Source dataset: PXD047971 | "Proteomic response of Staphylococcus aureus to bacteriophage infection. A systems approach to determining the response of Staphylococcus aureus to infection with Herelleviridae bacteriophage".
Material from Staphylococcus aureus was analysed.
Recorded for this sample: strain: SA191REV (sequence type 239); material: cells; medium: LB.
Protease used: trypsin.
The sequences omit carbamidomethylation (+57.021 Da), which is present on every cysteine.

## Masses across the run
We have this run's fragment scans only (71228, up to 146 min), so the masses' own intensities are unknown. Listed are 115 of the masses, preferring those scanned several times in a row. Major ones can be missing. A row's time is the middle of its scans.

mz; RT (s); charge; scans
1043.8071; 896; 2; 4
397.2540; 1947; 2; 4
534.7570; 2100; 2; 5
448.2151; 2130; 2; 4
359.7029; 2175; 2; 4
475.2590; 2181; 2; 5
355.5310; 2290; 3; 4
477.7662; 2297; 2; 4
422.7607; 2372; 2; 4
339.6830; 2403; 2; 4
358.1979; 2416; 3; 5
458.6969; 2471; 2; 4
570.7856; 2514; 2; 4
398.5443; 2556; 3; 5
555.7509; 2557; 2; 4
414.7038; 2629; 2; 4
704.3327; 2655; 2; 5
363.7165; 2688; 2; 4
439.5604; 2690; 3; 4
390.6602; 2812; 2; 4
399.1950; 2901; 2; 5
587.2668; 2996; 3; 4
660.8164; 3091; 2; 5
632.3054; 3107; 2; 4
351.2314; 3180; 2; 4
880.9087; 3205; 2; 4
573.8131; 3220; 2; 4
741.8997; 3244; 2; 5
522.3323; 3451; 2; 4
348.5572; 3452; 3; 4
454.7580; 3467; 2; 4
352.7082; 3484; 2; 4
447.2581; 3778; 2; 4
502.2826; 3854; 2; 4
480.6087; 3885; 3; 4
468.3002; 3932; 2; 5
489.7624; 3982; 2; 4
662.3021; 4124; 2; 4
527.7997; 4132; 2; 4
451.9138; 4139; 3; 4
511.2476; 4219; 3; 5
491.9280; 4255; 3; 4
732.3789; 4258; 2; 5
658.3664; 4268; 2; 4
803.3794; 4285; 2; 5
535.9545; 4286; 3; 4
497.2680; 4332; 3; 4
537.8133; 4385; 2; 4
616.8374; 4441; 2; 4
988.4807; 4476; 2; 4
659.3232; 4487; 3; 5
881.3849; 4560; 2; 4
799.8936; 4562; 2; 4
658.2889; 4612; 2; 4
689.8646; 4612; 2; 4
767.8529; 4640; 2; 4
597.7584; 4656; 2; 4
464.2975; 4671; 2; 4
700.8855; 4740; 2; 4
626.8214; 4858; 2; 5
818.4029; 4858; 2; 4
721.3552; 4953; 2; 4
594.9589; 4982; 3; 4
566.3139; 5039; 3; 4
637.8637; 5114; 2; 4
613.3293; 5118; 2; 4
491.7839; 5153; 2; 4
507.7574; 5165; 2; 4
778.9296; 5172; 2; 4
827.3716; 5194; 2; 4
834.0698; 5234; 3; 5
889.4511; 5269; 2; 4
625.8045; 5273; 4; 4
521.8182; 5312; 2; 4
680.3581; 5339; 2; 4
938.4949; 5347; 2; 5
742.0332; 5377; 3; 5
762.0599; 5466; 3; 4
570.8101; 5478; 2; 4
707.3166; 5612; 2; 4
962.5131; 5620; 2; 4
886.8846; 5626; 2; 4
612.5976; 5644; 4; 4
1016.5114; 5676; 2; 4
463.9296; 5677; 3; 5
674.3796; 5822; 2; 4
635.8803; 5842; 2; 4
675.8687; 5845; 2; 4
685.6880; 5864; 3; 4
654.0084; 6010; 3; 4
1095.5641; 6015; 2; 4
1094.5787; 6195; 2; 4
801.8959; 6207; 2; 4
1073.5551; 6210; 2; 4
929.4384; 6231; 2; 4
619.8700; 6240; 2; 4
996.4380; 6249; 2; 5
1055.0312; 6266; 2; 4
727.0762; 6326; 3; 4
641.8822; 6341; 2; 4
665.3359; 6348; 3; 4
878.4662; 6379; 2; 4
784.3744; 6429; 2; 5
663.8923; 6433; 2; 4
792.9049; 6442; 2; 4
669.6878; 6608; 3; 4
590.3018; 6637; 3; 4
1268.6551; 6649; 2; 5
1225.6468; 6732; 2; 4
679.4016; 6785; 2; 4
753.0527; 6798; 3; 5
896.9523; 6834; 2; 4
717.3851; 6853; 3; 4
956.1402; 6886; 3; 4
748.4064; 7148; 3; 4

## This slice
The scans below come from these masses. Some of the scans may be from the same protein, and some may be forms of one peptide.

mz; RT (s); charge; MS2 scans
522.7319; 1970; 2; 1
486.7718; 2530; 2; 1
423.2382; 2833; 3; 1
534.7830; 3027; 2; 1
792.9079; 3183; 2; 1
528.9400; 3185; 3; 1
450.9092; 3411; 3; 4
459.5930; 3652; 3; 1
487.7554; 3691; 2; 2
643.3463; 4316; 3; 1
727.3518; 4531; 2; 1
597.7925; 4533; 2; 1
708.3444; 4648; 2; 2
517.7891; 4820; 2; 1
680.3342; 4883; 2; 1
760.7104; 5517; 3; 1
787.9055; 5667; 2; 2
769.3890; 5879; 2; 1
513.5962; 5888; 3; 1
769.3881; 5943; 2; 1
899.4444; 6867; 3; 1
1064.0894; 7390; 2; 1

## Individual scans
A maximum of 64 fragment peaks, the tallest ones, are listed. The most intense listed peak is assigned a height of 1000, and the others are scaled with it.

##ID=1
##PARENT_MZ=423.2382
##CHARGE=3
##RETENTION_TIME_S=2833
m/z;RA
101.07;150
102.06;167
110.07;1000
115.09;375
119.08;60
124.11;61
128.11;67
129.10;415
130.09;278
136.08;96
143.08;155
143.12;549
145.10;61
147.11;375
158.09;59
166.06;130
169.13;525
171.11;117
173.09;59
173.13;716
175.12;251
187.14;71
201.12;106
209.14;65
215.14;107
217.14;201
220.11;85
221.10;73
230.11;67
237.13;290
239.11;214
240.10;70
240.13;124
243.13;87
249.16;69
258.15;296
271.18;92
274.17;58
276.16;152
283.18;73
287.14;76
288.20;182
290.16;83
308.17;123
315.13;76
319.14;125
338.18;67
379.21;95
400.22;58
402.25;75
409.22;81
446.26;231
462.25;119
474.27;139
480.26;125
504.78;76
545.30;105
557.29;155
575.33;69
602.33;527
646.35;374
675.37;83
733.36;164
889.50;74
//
Peak annotations:
Imm-Q	101.07
Imm-E	102.06
Imm-H	110.07
a(2)	115.09
y(1)-H2O	129.10
y(1)-NH3	130.09
b(2)	143.08
y(1)	147.11
y(2)-H2O	258.15
y(2)	276.16
internal-TQG	287.14
internal-AVH	308.17
internal-VHT	338.18
b(4)	379.21
internal-ITQG	400.22
internal-AVHT	409.22
y(4)	446.26
b(5)-H2O	462.25
b(5)	480.26
y(9)-H2O 2+	504.78
y(5)-NH3	557.29
b(6)-H2O	575.33
y(6)	675.37
y(8)	889.50
Sequence: AAVHTITQGLEK (confidence 99%)
Protein: Oxidoreductase (ACR79_08810, A0A0D6GXF6)

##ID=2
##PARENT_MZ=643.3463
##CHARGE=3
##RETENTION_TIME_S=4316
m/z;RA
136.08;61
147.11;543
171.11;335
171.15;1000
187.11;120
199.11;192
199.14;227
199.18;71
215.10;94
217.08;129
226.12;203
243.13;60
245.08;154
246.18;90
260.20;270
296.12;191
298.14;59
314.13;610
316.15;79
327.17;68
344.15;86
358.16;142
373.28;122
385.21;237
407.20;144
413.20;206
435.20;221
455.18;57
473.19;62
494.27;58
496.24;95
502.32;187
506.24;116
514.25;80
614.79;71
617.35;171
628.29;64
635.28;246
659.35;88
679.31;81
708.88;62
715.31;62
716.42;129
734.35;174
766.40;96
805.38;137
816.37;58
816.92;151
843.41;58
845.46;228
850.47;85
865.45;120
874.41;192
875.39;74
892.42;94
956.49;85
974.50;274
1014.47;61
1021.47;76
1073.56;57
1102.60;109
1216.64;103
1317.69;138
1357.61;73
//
Peak annotations:
y(1)	147.11
internal-PT-CO	171.11
a(2)	171.15
internal-DV-CO	187.11
internal-PT	199.11
b(2)	199.14
internal-DV	215.10
internal-TD	217.08
internal-EL	243.13
internal-DE	245.08
y(2)	260.20
internal-PTD-H2O	296.12
internal-TDV-H2O	298.14
internal-PTD	314.13
internal-TDV	316.15
internal-EVD	344.15
internal-EEV	358.16
y(3)	373.28
internal-VPTD	413.20
internal-EEVD	473.19
y(4)	502.32
internal-PTDVT	514.25
y(5)	617.35
internal-PTDVTN	628.29
y(11) 2+	659.35
y(12) 2+	708.88
y(6)	716.42
y(13) 2+	766.40
y(14) 2+	816.92
y(7)	845.46
y(15) 2+	865.45
y(8)-H2O	956.49
y(8)	974.50
y(9)	1102.60
y(10)	1216.64
y(11)	1317.69
Sequence: VVPTDVTNKEEVDELIK (confidence 99%)
Protein: Oxidoreductase (ACR79_08810, A0A0D6GXF6)

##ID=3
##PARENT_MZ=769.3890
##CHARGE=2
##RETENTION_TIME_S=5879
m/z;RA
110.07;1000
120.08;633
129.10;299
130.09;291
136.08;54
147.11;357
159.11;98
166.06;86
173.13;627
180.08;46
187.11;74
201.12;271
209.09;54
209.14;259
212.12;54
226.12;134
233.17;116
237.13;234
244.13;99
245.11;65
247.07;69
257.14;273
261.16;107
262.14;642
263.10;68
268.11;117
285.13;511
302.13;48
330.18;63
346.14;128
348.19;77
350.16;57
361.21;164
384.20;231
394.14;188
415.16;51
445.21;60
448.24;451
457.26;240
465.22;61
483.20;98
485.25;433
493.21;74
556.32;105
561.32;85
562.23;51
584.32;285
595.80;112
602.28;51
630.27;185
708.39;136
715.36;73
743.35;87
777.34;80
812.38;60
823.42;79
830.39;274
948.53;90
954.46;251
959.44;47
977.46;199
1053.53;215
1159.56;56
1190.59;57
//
Peak annotations:
Imm-H	110.07
Imm-F	120.08
y(1)-H2O	129.10
y(1)-NH3	130.09
y(1)	147.11
internal-SV-CO	159.11
a(2)	173.13
internal-SV	187.11
b(2)	201.12
internal-HV-CO	209.14
internal-IF-CO	233.17
internal-HV	237.13
y(2)-H2O	244.13
y(2)-NH3	245.11
internal-MD	247.07
internal-FH-CO	257.14
internal-IF	261.16
y(2)	262.14
internal-DF	263.10
internal-FH	285.13
internal-SVD	302.13
b(3)-H2O	330.18
internal-VMD	346.14
b(3)	348.19
y(3)	361.21
internal-FHV	384.20
internal-MDF	394.14
y(4)	448.24
a(4)	457.26
internal-HVMD	483.20
b(4)	485.25
internal-VMDF	493.21
a(5)	556.32
y(5)	561.32
b(5)	584.32
y(10) 2+	595.80
y(6)	708.39
b(6)	715.36
b(7)-H2O	812.38
y(7)	823.42
b(7)	830.39
y(8)	954.46
b(8)-H2O	959.44
b(8)	977.46
y(9)	1053.53
b(10)-H2O	1159.56
y(10)	1190.59
Sequence: SIFHVMDFISVDK (confidence 99%)
Protein: Scaffold protein Nfu/NifU N-terminal domain-containing protein (SAV1430, A0A0H3JRL4)

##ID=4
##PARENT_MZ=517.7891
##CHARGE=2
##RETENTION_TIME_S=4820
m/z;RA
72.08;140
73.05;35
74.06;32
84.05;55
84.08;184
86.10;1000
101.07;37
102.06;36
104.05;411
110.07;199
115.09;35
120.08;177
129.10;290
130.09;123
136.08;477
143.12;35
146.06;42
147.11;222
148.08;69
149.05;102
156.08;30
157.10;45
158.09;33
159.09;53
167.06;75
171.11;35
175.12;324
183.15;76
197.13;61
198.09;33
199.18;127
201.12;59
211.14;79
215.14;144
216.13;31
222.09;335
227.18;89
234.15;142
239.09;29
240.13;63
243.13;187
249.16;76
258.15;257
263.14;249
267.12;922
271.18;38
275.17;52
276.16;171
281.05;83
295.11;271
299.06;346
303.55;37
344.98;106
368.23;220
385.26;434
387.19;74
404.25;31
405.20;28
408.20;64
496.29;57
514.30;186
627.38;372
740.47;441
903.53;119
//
Peak annotations:
Imm-E-H2O	84.05
Imm-L/I	86.10
Imm-E	102.06
Imm-M	104.05
Imm-Y	136.08
y(1)-NH3	158.09
y(1)	175.12
internal-PI-CO	183.15
internal-LI-CO	199.18
internal-PI	211.14
internal-IE-CO	215.14
internal-LI	227.18
internal-IE	243.13
a(2)	267.12
y(2)-NH3	271.18
b(2)	295.11
y(3)-NH3	368.23
y(3)	385.26
b(3)	408.20
y(4)-H2O	496.29
y(4)	514.30
y(5)	627.38
y(6)	740.47
y(7)	903.53
Sequence: MYLIEPIR (confidence 99%)
Protein: lipoate--protein ligase (ACR79_09335, A0A1S6D349)

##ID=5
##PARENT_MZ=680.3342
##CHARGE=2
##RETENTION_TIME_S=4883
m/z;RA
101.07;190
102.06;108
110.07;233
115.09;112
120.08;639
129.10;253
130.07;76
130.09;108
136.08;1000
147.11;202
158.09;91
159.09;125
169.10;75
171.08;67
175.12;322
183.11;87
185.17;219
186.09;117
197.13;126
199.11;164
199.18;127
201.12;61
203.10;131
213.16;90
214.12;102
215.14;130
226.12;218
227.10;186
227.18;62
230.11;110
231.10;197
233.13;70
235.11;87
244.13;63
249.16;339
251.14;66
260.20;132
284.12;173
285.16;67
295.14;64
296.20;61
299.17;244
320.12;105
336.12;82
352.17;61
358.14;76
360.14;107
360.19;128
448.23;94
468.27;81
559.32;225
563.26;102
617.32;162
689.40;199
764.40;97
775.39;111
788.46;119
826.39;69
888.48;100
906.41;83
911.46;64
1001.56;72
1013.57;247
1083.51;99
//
Peak annotations:
Imm-Q	101.07
Imm-F	120.08
y(1)-H2O	129.10
y(1)-NH3	130.09
Imm-Y	136.08
y(1)	147.11
a(2)	249.16
y(2)	260.20
internal-GDF	320.12
internal-YGD	336.12
internal-FFG	352.17
internal-GQGD	358.14
y(6)	617.32
y(7)	764.40
y(8)	911.46
y(10)	1083.51
Sequence: IYGDFFGQGDIK (confidence 99%)
Protein: lipoate--protein ligase (ACR79_09335, A0A1S6D349)

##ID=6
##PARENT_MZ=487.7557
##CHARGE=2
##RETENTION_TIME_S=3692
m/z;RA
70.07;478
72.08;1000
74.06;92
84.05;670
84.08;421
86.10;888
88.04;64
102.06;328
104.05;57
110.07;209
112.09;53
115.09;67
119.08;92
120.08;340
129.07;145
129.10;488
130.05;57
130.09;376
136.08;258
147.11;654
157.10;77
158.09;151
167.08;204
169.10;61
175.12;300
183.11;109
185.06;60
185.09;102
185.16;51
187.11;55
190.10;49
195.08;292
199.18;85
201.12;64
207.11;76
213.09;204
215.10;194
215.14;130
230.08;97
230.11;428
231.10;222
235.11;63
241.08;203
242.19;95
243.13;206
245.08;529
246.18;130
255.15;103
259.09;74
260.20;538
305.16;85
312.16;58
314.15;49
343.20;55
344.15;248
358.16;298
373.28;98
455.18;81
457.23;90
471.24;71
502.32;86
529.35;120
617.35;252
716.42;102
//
Against scan 2, this peptide measures about 953.52 Da lighter. Recurring here: that scan's y(1), y(2), y(3), y(4), y(5) and y(6).
Peak annotations:
Imm-V	72.08
Imm-E-H2O	84.05
Imm-K-NH3	84.08
Imm-L/I	86.10
Imm-D	88.04
a(1)	102.06
y(1)-H2O	129.10
y(1)-NH3	130.09
y(1)	147.11
a(2)	231.10
b(2)-H2O	241.08
y(2)-H2O	242.19
b(2)	259.09
y(2)	260.20
internal-EVD	344.15
b(3)	358.16
y(3)	373.28
b(4)-H2O	455.18
internal-VDEL	457.23
y(4)	502.32
y(5)	617.35
y(6)	716.42
Sequence: EEVDELIK (confidence 99%)
Protein: Oxidoreductase (ACR79_08810, A0A0D6GXF6)

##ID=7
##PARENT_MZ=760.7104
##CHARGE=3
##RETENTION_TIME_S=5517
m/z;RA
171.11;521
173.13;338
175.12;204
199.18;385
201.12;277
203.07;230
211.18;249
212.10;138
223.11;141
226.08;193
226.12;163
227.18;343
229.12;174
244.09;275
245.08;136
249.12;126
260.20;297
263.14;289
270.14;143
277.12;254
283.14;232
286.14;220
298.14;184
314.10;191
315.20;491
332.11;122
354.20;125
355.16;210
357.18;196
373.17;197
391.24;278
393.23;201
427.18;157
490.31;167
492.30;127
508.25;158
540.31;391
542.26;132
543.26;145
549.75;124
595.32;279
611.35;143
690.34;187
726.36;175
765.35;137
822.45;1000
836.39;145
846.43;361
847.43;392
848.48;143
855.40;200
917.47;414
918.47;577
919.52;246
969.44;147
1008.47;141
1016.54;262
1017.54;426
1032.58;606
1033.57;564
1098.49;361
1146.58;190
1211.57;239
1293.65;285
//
Peak annotations:
a(2)	173.13
y(1)	175.12
b(2)	201.12
b(3)-H2O	270.14
y(6)	765.35
y(7)	836.39
y(9)	1008.47
y(12)	1293.65
Sequence: VTSISPGMVDTAITAAYNPTDR (confidence 90%)
Protein: Oxidoreductase (ACR79_08810, A0A0D6GXF6)
Probably mixed in: ILFEVAGVSEEVAR, 2+, precursor 759.91. Ions: b(2) 227.18, y(6) 690.34, y(8) 846.43, y(9) 917.47, y(10) 1016.54

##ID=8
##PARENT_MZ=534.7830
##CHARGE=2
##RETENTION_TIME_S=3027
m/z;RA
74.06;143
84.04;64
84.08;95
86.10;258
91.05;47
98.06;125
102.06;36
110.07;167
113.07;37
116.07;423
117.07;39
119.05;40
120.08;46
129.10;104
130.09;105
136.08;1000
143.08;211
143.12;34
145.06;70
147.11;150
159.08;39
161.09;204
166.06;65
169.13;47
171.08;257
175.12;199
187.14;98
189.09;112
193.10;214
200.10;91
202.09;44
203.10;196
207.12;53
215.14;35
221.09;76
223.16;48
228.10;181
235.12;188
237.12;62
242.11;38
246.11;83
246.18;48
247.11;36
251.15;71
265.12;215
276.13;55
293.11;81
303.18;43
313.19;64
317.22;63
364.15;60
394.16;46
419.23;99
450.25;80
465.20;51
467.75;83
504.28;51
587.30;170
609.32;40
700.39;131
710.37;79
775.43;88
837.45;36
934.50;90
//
Peak annotations: no ion series assigned
Sequence: no reliable match

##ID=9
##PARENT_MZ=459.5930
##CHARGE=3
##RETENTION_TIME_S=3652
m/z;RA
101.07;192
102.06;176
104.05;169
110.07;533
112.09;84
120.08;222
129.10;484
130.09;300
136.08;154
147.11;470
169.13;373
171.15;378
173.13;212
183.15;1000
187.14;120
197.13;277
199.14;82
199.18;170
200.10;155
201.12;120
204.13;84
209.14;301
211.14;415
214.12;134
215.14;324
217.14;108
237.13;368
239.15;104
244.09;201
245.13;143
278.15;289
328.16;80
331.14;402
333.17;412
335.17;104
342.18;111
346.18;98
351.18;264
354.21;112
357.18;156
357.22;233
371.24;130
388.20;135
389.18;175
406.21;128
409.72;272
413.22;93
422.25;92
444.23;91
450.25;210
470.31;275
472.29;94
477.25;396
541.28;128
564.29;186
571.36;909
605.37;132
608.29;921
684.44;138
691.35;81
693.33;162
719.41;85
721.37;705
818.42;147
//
Peak annotations:
Imm-E	102.06
Imm-H	110.07
Imm-R-NH3	112.09
y(2)-H2O	197.13
a(2)	209.14
y(2)	215.14
b(2)	237.13
internal-NVN	328.16
b(3)-H2O	333.17
b(3)	351.18
y(3)-NH3	354.21
internal-NEI	357.18
internal-TVR	357.22
y(3)	371.24
a(4)	422.25
b(4)	450.25
y(4)	470.31
b(5)	564.29
y(5)	571.36
y(6)	684.44
b(6)	693.33
Sequence: HVNVNEITVRPV (confidence 99%)
Protein: Oxidoreductase (ACR79_08810, A0A0D6GXF6)

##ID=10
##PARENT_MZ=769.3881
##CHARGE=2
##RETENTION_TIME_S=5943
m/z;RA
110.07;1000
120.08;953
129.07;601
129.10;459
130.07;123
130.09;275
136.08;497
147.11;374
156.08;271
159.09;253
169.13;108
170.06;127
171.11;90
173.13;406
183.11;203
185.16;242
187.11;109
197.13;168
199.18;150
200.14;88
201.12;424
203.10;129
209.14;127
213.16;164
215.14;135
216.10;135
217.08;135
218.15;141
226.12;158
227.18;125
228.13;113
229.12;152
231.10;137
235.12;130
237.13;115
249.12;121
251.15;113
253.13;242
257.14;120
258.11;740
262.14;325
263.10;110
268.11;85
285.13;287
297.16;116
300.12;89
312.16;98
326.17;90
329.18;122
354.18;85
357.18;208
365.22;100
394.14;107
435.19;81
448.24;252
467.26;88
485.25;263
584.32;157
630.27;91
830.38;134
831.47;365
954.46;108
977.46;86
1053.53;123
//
The same precursor as scan 3. Shared peaks include that scan's b(5), b(7), b(8), y(1), y(2), y(4), y(8) and y(9).
Peak annotations:
Imm-H	110.07
Imm-F	120.08
y(1)-H2O	129.10
y(1)-NH3	130.09
y(1)	147.11
a(2)	173.13
b(2)-H2O	183.11
b(2)	201.12
y(2)	262.14
internal-MDF	394.14
y(4)	448.24
b(4)	485.25
b(5)	584.32
b(7)	830.38
y(8)	954.46
b(8)	977.46
y(9)	1053.53
Sequence: SIFHVMDFISVDK (confidence 99%)
Protein: Scaffold protein Nfu/NifU N-terminal domain-containing protein (SAV1430, A0A0H3JRL4)
Probably mixed in: GAEVILTDTFALNKPAQGLFAK, 3+, precursor 768.76. Ions: b(2) 129.07, y(2) 218.15, b(3) 258.11, b(4) 357.18, y(3) 365.22, y(8) 831.47

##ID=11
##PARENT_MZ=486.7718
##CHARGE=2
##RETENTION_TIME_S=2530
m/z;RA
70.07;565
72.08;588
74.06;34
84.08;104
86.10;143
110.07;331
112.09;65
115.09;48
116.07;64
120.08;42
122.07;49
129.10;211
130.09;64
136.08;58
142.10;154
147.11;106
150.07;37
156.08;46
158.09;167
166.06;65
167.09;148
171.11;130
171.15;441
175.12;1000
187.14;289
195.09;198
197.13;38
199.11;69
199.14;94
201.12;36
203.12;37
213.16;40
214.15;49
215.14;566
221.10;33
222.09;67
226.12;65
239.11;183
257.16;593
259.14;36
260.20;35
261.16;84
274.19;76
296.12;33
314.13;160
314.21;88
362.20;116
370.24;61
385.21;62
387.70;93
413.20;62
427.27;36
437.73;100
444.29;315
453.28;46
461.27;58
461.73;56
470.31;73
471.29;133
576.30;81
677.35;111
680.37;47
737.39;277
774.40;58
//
Relative to scan 2, this peptide measures about 955.49 Da lighter. The peaks in common include that scan's b(2) and y(1). Moved by the same mass, divided by the ion's charge: scan 2's y(10) to 261.16 (y(2) here), y(11) to 362.20 (y(3) here), y(15) 2+ to 387.70 (y(7) 2+ here).
Peak annotations:
Imm-P	70.07
Imm-V	72.08
Imm-T	74.06
Imm-K-NH3	84.08
y(1)-H2O	129.10
y(1)-NH3	130.09
y(1)	147.11
a(2)	171.15
b(2)	199.14
y(2)	261.16
internal-PTD	314.13
y(3)	362.20
y(7) 2+	387.70
internal-VPTD	413.20
y(4)	461.27
y(5)	576.30
y(6)	677.35
y(7)	774.40
Sequence: VVPTDVTNK (confidence 99%)
Protein: Oxidoreductase (ACR79_08810, A0A0D6GXF6)

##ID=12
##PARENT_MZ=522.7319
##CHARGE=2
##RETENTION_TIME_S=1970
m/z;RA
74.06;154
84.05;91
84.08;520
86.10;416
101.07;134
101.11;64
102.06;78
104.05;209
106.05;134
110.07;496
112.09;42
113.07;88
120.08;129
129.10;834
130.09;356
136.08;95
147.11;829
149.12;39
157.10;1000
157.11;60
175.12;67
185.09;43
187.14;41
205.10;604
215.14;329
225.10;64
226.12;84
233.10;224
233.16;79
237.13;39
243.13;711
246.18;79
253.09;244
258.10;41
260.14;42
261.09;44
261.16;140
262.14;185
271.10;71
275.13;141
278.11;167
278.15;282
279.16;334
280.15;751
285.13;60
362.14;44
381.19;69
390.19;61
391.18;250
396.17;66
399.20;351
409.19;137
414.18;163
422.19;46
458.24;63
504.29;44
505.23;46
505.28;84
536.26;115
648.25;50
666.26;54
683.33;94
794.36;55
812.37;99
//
Peak annotations:
a(1)	74.06
Imm-E-H2O	84.05
Imm-K-NH3	84.08
Imm-K	101.11
Imm-E	102.06
Imm-M	104.05
Imm-H	110.07
Imm-F	120.08
y(1)-H2O	129.10
y(1)-NH3	130.09
y(1)	147.11
a(2)	205.10
b(2)	233.10
y(2)	262.14
b(3)	362.14
y(3)-H2O	381.19
internal-EFH-H2O	396.17
y(3)	399.20
internal-EFH	414.18
internal-FHH	422.19
y(4)	536.26
y(5)	683.33
y(6)-H2O	794.36
y(6)	812.37
Sequence: TMEFHHDK (confidence 99%)
Protein: Superoxide dismutase [Mn/Fe] 2 (sodM, P66830)

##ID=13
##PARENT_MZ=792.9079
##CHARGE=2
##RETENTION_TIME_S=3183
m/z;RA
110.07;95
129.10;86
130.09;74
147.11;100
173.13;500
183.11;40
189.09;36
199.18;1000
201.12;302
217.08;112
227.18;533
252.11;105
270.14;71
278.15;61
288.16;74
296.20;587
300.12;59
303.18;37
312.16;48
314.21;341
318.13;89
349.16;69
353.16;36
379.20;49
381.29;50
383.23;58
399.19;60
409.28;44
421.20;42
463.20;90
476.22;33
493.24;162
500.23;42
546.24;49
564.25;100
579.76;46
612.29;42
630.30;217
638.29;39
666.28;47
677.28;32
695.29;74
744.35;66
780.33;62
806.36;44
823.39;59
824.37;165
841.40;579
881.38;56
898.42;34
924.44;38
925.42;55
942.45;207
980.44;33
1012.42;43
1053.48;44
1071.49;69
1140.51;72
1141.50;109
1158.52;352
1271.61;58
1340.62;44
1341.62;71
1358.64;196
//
Peak annotations:
Imm-H	110.07
y(1)-H2O	129.10
y(1)-NH3	130.09
y(1)	147.11
internal-IS-CO	173.13
internal-IS-H2O	183.11
internal-SE-CO	189.09
a(2)	199.18
internal-IS	201.12
internal-SE	217.08
b(2)	227.18
internal-NH	252.11
internal-SIS-H2O	270.14
y(2)	278.15
internal-SIS	288.16
b(3)-H2O	296.20
internal-SET-H2O	300.12
b(3)	314.21
internal-SET	318.13
internal-PNH	349.16
internal-HNT	353.16
y(3)	379.20
b(4)-H2O	409.28
y(7) 2+	421.20
internal-PNHN	463.20
y(4)-NH3	476.22
y(4)	493.24
internal-PNHNT	564.25
y(10) 2+	579.76
y(5)-H2O	612.29
y(5)	630.30
internal-PNHNTM	695.29
y(6)	744.35
y(7)-H2O	823.39
y(7)-NH3	824.37
y(7)	841.40
y(8)-H2O	924.44
y(8)-NH3	925.42
y(8)	942.45
y(9)-H2O	1053.48
y(9)	1071.49
y(10)-H2O	1140.51
y(10)-NH3	1141.50
y(10)	1158.52
y(11)	1271.61
y(12)-H2O	1340.62
y(12)-NH3	1341.62
y(12)	1358.64
Sequence: IISISETPNHNTMK (confidence 99%)
Protein: Scaffold protein Nfu/NifU N-terminal domain-containing protein (SAV1430, A0A0H3JRL4)

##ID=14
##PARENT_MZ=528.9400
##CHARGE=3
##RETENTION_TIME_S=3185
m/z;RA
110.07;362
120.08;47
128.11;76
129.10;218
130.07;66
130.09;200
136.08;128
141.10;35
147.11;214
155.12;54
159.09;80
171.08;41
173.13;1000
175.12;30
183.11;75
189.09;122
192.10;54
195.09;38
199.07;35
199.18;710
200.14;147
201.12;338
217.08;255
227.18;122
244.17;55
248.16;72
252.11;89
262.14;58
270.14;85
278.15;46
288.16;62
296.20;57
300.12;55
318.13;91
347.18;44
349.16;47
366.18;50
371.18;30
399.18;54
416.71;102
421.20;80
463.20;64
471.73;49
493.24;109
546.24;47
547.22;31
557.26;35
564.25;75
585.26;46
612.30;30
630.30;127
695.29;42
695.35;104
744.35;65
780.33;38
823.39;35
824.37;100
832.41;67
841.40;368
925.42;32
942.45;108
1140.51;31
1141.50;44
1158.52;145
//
The same neutral mass as scan 13, at another charge and at about the same time. Shared peaks include scan 13's y(2), y(4), y(5), y(6), y(7), y(7) 2+, y(8) and y(10).
Peak annotations:
Imm-H	110.07
y(1)-H2O	129.10
y(1)-NH3	130.09
y(1)	147.11
internal-IS-CO	173.13
internal-IS-H2O	183.11
internal-SE-CO	189.09
internal-SE-H2O	199.07
a(2)	199.18
internal-IS	201.12
internal-SE	217.08
b(2)	227.18
internal-NH	252.11
internal-SIS-H2O	270.14
y(2)	278.15
internal-SIS	288.16
b(3)-H2O	296.20
internal-SET-H2O	300.12
internal-SET	318.13
internal-PNH	349.16
y(7) 2+	421.20
internal-PNHN	463.20
y(8) 2+	471.73
y(4)	493.24
internal-PNHNT	564.25
y(5)-H2O	612.30
y(5)	630.30
internal-PNHNTM	695.29
y(6)	744.35
y(7)-H2O	823.39
y(7)-NH3	824.37
y(7)	841.40
y(8)-NH3	925.42
y(8)	942.45
y(10)-H2O	1140.51
y(10)-NH3	1141.50
y(10)	1158.52
Sequence: IISISETPNHNTMK (confidence 99%)
Protein: Scaffold protein Nfu/NifU N-terminal domain-containing protein (SAV1430, A0A0H3JRL4)

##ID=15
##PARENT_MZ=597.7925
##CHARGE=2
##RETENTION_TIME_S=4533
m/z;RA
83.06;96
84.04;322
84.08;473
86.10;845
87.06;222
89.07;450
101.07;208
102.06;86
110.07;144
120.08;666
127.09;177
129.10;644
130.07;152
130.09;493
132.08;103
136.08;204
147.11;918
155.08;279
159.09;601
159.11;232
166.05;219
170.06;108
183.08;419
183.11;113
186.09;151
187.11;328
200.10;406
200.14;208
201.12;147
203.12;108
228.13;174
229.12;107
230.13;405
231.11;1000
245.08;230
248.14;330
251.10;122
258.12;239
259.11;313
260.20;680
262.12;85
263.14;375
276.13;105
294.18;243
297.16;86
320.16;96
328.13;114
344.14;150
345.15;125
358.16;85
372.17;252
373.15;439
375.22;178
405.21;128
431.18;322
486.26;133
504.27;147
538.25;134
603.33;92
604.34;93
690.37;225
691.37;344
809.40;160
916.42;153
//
Peak annotations:
Imm-E-H2O	84.04
Imm-K-NH3	84.08
Imm-L/I	86.10
Imm-Q	101.07
Imm-E	102.06
Imm-F	120.08
y(1)-H2O	129.10
y(1)-NH3	130.09
y(1)	147.11
Imm-W	159.09
b(2)-NH3	183.08
b(2)	200.10
y(2)	294.18
internal-WGT	345.15
internal-LDE	358.16
internal-QWG	372.17
y(3)-H2O	405.21
y(4)	538.25
y(7)	809.40
Sequence: AQWGTLDEFK (confidence 99%)
Protein: Superoxide dismutase [Mn/Fe] 2 (sodM, P66830)
Probably mixed in: QFNISVEDIK, 2+, precursor 596.81. Ions: y(2) 260.20, b(2) 276.13, y(3) 375.22, y(4) 504.27, y(5) 603.33, y(6) 690.37

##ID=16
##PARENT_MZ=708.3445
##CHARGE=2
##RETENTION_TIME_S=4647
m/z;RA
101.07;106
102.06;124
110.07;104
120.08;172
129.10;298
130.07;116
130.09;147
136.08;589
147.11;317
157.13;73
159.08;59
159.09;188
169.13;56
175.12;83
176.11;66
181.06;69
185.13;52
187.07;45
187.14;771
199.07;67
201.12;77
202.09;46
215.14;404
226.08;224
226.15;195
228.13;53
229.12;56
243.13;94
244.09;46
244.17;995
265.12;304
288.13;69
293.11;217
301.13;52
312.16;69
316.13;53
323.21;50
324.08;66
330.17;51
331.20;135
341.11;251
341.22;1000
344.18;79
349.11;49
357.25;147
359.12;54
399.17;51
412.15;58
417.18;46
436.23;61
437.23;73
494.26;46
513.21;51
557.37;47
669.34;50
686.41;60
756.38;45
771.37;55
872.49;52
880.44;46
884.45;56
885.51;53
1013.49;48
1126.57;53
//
Peak annotations:
a(1)	102.06
y(1)-H2O	129.10
y(1)-NH3	130.09
y(1)	147.11
Imm-W	159.09
b(2)-H2O	226.08
y(2)-H2O	226.15
b(2)	244.09
y(2)	244.17
internal-ETV-H2O	312.16
internal-ETV	330.17
b(3)-H2O	341.11
y(3)	357.25
b(3)	359.12
internal-WET-H2O	399.17
b(4)-H2O	412.15
internal-WET	417.18
y(5)	557.37
y(6)	686.41
y(7)	872.49
Sequence: ENDANWETVLPK (confidence 99%)
Protein: Scaffold protein Nfu/NifU N-terminal domain-containing protein (SAV1430, A0A0H3JRL4)

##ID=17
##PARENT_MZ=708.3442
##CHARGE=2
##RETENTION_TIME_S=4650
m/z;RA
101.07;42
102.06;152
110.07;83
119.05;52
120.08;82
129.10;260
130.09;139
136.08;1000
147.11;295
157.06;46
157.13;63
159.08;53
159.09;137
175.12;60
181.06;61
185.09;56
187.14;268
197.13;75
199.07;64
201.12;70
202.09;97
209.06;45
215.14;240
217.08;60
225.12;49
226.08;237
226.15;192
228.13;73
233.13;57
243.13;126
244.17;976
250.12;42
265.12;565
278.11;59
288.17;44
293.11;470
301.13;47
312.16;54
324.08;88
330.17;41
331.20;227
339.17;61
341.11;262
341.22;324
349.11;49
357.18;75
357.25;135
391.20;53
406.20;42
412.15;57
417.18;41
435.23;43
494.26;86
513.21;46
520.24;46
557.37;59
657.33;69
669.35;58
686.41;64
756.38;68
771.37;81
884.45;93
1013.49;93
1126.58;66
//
The same precursor as scan 16 and at about the same time. Shared peaks include that scan's y(1), y(2), y(3), y(5) and y(6).
Peak annotations:
a(1)	102.06
y(1)-H2O	129.10
y(1)-NH3	130.09
y(1)	147.11
Imm-W	159.09
b(2)-H2O	226.08
y(2)-H2O	226.15
y(2)	244.17
internal-ETV-H2O	312.16
internal-ETV	330.17
b(3)-H2O	341.11
y(3)	357.25
b(4)-H2O	412.15
internal-WET	417.18
y(5)	557.37
y(6)	686.41
Sequence: ENDANWETVLPK (confidence 90%)
Protein: Scaffold protein Nfu/NifU N-terminal domain-containing protein (SAV1430, A0A0H3JRL4)

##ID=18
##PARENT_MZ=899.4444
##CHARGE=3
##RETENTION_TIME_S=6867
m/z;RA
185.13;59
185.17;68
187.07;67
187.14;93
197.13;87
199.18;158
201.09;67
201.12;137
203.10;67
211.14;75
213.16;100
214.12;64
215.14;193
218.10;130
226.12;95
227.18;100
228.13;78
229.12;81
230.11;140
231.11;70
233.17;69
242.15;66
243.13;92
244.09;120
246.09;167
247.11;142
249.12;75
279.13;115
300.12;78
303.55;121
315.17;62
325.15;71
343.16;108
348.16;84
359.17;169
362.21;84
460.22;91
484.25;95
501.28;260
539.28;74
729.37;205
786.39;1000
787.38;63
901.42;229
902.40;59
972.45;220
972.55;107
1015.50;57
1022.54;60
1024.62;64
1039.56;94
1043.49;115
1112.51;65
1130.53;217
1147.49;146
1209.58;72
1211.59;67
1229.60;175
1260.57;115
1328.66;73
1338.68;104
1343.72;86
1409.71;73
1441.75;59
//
Peak annotations:
b(3)	214.12
y(3)-NH3	315.17
b(22)-H2O 2+	1209.58
Sequence: GGVIDDIKAQWGTLDEFKN[Deamidated]EFANK (confidence 25%) or GGVIDDIKAQWGTLDEFKNEFAN[Deamidated]K (confidence 15%) or NISNNMLVTIDAAQGEIFEGYANVL (confidence 10%) or GGVIDDIKAQ[Deamidated]WGTLDEFKNEFANK (confidence 5%) or anything else (confidence 45%)
Protein: Superoxide dismutase [Mn/Fe] 2 (sodM, P66830), if the peptide is right

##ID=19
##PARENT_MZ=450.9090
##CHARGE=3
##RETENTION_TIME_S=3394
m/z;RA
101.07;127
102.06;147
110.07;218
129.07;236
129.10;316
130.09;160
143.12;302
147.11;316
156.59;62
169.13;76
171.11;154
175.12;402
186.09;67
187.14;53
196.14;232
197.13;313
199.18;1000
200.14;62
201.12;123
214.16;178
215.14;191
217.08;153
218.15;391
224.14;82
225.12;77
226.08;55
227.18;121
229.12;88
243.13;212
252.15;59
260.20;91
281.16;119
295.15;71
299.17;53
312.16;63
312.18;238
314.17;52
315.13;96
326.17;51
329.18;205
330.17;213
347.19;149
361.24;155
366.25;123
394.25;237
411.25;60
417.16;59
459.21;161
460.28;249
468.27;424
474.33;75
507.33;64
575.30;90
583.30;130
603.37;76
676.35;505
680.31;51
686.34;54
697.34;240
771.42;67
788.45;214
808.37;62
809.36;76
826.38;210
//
Peak annotations: no ion series assigned
Sequence: unidentified

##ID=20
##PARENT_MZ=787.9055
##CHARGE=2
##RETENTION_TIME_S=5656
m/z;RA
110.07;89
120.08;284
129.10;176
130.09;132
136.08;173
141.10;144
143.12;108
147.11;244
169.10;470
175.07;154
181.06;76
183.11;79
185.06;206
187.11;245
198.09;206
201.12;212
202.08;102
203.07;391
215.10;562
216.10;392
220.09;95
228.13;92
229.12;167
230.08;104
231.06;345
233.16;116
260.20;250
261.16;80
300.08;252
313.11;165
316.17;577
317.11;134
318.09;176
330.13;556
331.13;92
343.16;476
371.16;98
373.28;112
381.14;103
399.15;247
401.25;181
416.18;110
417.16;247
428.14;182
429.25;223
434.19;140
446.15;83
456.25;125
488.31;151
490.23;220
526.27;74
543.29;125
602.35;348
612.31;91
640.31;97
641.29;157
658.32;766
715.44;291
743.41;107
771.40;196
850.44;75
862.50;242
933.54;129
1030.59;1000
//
Peak annotations:
Imm-F	120.08
y(1)-H2O	129.10
y(1)-NH3	130.09
y(1)	147.11
a(2)	187.11
b(2)	215.10
y(2)	260.20
internal-DDS-H2O	300.08
internal-DSQ-H2O	313.11
internal-PAF	316.17
internal-DDS	318.09
b(3)	330.13
internal-DSQ	331.13
internal-IND	343.16
y(3)	373.28
b(4)-H2O	399.15
b(4)	417.16
internal-PAFI	429.25
internal-DDSQ	446.15
internal-INDI	456.25
y(4)	488.31
internal-FIND	490.23
internal-PAFIN	543.29
y(5)	602.35
internal-PAFIND	658.32
y(6)	715.44
y(7)	862.50
y(8)	933.54
y(9)	1030.59
Sequence: VDDSQPAFINDILK (confidence 99%)
Protein: Scaffold protein Nfu/NifU N-terminal domain-containing protein (SAV1430, A0A0H3JRL4)

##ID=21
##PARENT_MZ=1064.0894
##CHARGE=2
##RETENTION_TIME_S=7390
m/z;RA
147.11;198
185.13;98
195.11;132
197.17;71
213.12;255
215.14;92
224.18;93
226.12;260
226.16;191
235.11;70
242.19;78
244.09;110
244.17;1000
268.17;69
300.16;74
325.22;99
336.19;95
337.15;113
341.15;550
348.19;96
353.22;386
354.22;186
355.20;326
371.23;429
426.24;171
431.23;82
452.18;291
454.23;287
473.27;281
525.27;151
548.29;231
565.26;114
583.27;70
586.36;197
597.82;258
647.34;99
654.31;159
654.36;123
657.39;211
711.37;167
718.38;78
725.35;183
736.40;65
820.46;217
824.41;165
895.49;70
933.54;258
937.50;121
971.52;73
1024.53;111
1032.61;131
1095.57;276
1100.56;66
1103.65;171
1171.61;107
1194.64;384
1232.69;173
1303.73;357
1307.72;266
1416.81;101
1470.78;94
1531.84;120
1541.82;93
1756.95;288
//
Peak annotations:
y(1)	147.11
internal-IA	185.13
internal-LT	215.14
b(2)-H2O	224.18
internal-PQ	226.12
y(2)-H2O	226.16
internal-YA	235.11
b(2)	242.19
internal-QD	244.09
y(2)	244.17
internal-DIA	300.16
internal-PQD	341.15
internal-LYA	348.19
b(3)-H2O	353.22
y(3)-H2O	354.22
y(3)-NH3	355.20
b(3)	371.23
internal-PQDI	454.23
y(4)	473.27
internal-PQDIA	525.27
b(10) 2+	548.29
y(5)	586.36
b(11) 2+	597.82
internal-PQDIAE	654.31
b(12) 2+	654.36
y(6)	657.39
b(6)	711.37
y(7)	820.46
b(8)	895.49
y(8)	933.54
b(9)	1024.53
y(9)	1032.61
b(10)	1095.57
y(10)	1103.65
b(11)	1194.64
y(11)	1232.69
y(12)	1303.73
b(12)	1307.72
y(13)	1416.81
b(13)	1470.78
y(14)	1531.84
b(14)	1541.82
y(16)	1756.95
Sequence: KLEPQDIAEAVLYALTQPK (confidence 99%)
Protein: Oxidoreductase (ACR79_08810, A0A0D6GXF6)

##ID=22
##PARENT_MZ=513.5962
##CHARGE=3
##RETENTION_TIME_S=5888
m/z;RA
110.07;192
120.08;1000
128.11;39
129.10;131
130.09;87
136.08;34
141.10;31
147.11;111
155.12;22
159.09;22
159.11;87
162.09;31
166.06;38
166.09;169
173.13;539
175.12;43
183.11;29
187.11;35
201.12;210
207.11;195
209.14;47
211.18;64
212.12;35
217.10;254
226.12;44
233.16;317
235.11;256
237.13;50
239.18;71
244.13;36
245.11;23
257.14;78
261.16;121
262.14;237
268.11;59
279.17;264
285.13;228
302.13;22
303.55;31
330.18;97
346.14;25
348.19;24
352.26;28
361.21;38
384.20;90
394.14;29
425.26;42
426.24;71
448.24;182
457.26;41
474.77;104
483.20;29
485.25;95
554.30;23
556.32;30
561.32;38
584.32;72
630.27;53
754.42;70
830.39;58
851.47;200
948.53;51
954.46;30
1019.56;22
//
Peak annotations:
Imm-H	110.07
Imm-F	120.08
y(1)-H2O	129.10
y(1)-NH3	130.09
y(1)	147.11
internal-SV-CO	159.11
a(2)	173.13
b(2)-H2O	183.11
internal-SV	187.11
b(2)	201.12
internal-HV-CO	209.14
internal-IF-CO	233.16
internal-HV	237.13
y(2)-H2O	244.13
y(2)-NH3	245.11
internal-FH-CO	257.14
internal-IF	261.16
y(2)	262.14
internal-FH	285.13
internal-SVD	302.13
b(3)-H2O	330.18
internal-VMD	346.14
b(3)	348.19
y(3)	361.21
internal-FHV	384.20
internal-MDF	394.14
y(4)	448.24
a(4)	457.26
internal-HVMD	483.20
b(4)	485.25
a(5)	556.32
y(5)	561.32
b(5)	584.32
b(7)	830.39
y(8)	954.46
Sequence: SIFHVMDFISVDK via the M+1 peak (confidence 99%)
Protein: Scaffold protein Nfu/NifU N-terminal domain-containing protein (SAV1430, A0A0H3JRL4)

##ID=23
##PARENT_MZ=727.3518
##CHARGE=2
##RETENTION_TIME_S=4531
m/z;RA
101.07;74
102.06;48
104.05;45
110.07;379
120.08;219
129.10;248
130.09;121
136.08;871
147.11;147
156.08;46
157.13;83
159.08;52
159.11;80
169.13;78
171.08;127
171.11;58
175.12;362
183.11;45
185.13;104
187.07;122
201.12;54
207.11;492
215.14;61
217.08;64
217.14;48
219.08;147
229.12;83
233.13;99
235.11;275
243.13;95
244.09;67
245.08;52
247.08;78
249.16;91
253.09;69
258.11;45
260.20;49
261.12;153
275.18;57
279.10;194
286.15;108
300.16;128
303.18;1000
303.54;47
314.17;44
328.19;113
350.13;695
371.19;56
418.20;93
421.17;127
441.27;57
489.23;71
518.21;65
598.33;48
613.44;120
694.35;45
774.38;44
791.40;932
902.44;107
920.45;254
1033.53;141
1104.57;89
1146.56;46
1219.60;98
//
Peak annotations:
Imm-Q	101.07
Imm-E	102.06
Imm-Y	136.08
internal-AL-CO	157.13
internal-DA-CO	159.08
y(1)	175.12
internal-AL	185.13
internal-DA	187.07
internal-ID-CO	201.12
a(2)	207.11
internal-LE-CO	215.14
internal-ID	229.12
internal-PY-CO	233.13
b(2)	235.11
internal-LE	243.13
internal-DQ	244.09
internal-PY	261.12
internal-YD	279.10
y(2)-NH3	286.15
internal-DAL	300.16
y(2)	303.18
internal-ALE	314.17
b(3)	350.13
b(4)	421.17
internal-PYID	489.23
y(5)	694.35
y(6)-NH3	774.38
y(6)	791.40
y(7)-H2O	902.44
y(7)	920.45
y(8)	1033.53
y(9)	1104.57
y(10)	1219.60
Sequence: AYDALEPYIDQR (confidence 99%)
Protein: Superoxide dismutase [Mn/Fe] 2 (sodM, P66830)

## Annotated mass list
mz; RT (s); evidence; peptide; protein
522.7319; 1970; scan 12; TMEFHHDK; sodM
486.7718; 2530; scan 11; VVPTDVTNK; Oxidoreductase (A0A0D6GXF6)
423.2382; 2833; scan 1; AAVHTITQGLEK; Oxidoreductase (A0A0D6GXF6)
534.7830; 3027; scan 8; not assigned; -
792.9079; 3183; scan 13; IISISETPNHNTMK; Scaffold protein Nfu/NifU N-terminal domain-containing protein (A0A0H3JRL4)
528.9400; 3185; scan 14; IISISETPNHNTMK; Scaffold protein Nfu/NifU N-terminal domain-containing protein (A0A0H3JRL4)
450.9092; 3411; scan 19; not assigned; -
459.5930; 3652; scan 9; HVNVNEITVRPV; Oxidoreductase (A0A0D6GXF6)
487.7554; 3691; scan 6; EEVDELIK; Oxidoreductase (A0A0D6GXF6)
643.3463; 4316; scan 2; VVPTDVTNKEEVDELIK; Oxidoreductase (A0A0D6GXF6)
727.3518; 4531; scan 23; AYDALEPYIDQR; sodM
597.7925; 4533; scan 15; AQWGTLDEFK; sodM
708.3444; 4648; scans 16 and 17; ENDANWETVLPK; Scaffold protein Nfu/NifU N-terminal domain-containing protein (A0A0H3JRL4)
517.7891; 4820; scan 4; MYLIEPIR; lipoate--protein ligase (A0A1S6D349)
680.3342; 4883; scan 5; IYGDFFGQGDIK; lipoate--protein ligase (A0A1S6D349)
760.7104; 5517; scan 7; VTSISPGMVDTAITAAYNPTDR; Oxidoreductase (A0A0D6GXF6)
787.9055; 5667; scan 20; VDDSQPAFINDILK; Scaffold protein Nfu/NifU N-terminal domain-containing protein (A0A0H3JRL4)
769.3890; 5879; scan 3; SIFHVMDFISVDK; Scaffold protein Nfu/NifU N-terminal domain-containing protein (A0A0H3JRL4)
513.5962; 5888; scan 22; SIFHVMDFISVDK via the M+1 peak; Scaffold protein Nfu/NifU N-terminal domain-containing protein (A0A0H3JRL4)
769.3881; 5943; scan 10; SIFHVMDFISVDK; Scaffold protein Nfu/NifU N-terminal domain-containing protein (A0A0H3JRL4)
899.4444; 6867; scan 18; GGVIDDIKAQWGTLDEFKN[Deamidated]EFANK (only a guess); sodM, if the peptide is right
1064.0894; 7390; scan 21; KLEPQDIAEAVLYALTQPK; Oxidoreductase (A0A0D6GXF6)

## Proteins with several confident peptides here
- Scans 1, 2, 6, 7, 9, 11 and 21: 7 peptides of Oxidoreductase (ACR79_08810, A0A0D6GXF6). These scans cover residues 57-73, 158-169, 178-199 and 201-231 of its 231 residues.
- Scans 3, 10, 13, 14, 16, 17, 20 and 22: 4 peptides of Scaffold protein Nfu/NifU N-terminal domain-containing protein (SAV1430, A0A0H3JRL4). These scans cover residues 3-16, 34-47 and 53-77 of its 83 residues.
- Scans 4 and 5: 2 peptides of lipoate--protein ligase (ACR79_09335, A0A1S6D349). These scans cover residues 1-8 and 286-297 of its 340 residues.
- Scans 12, 15 and 23: 3 peptides of Superoxide dismutase [Mn/Fe] 2 (sodM, P66830). These scans cover residues 11-30 and 104-113 of its 199 residues. Scan 18 may belong here too.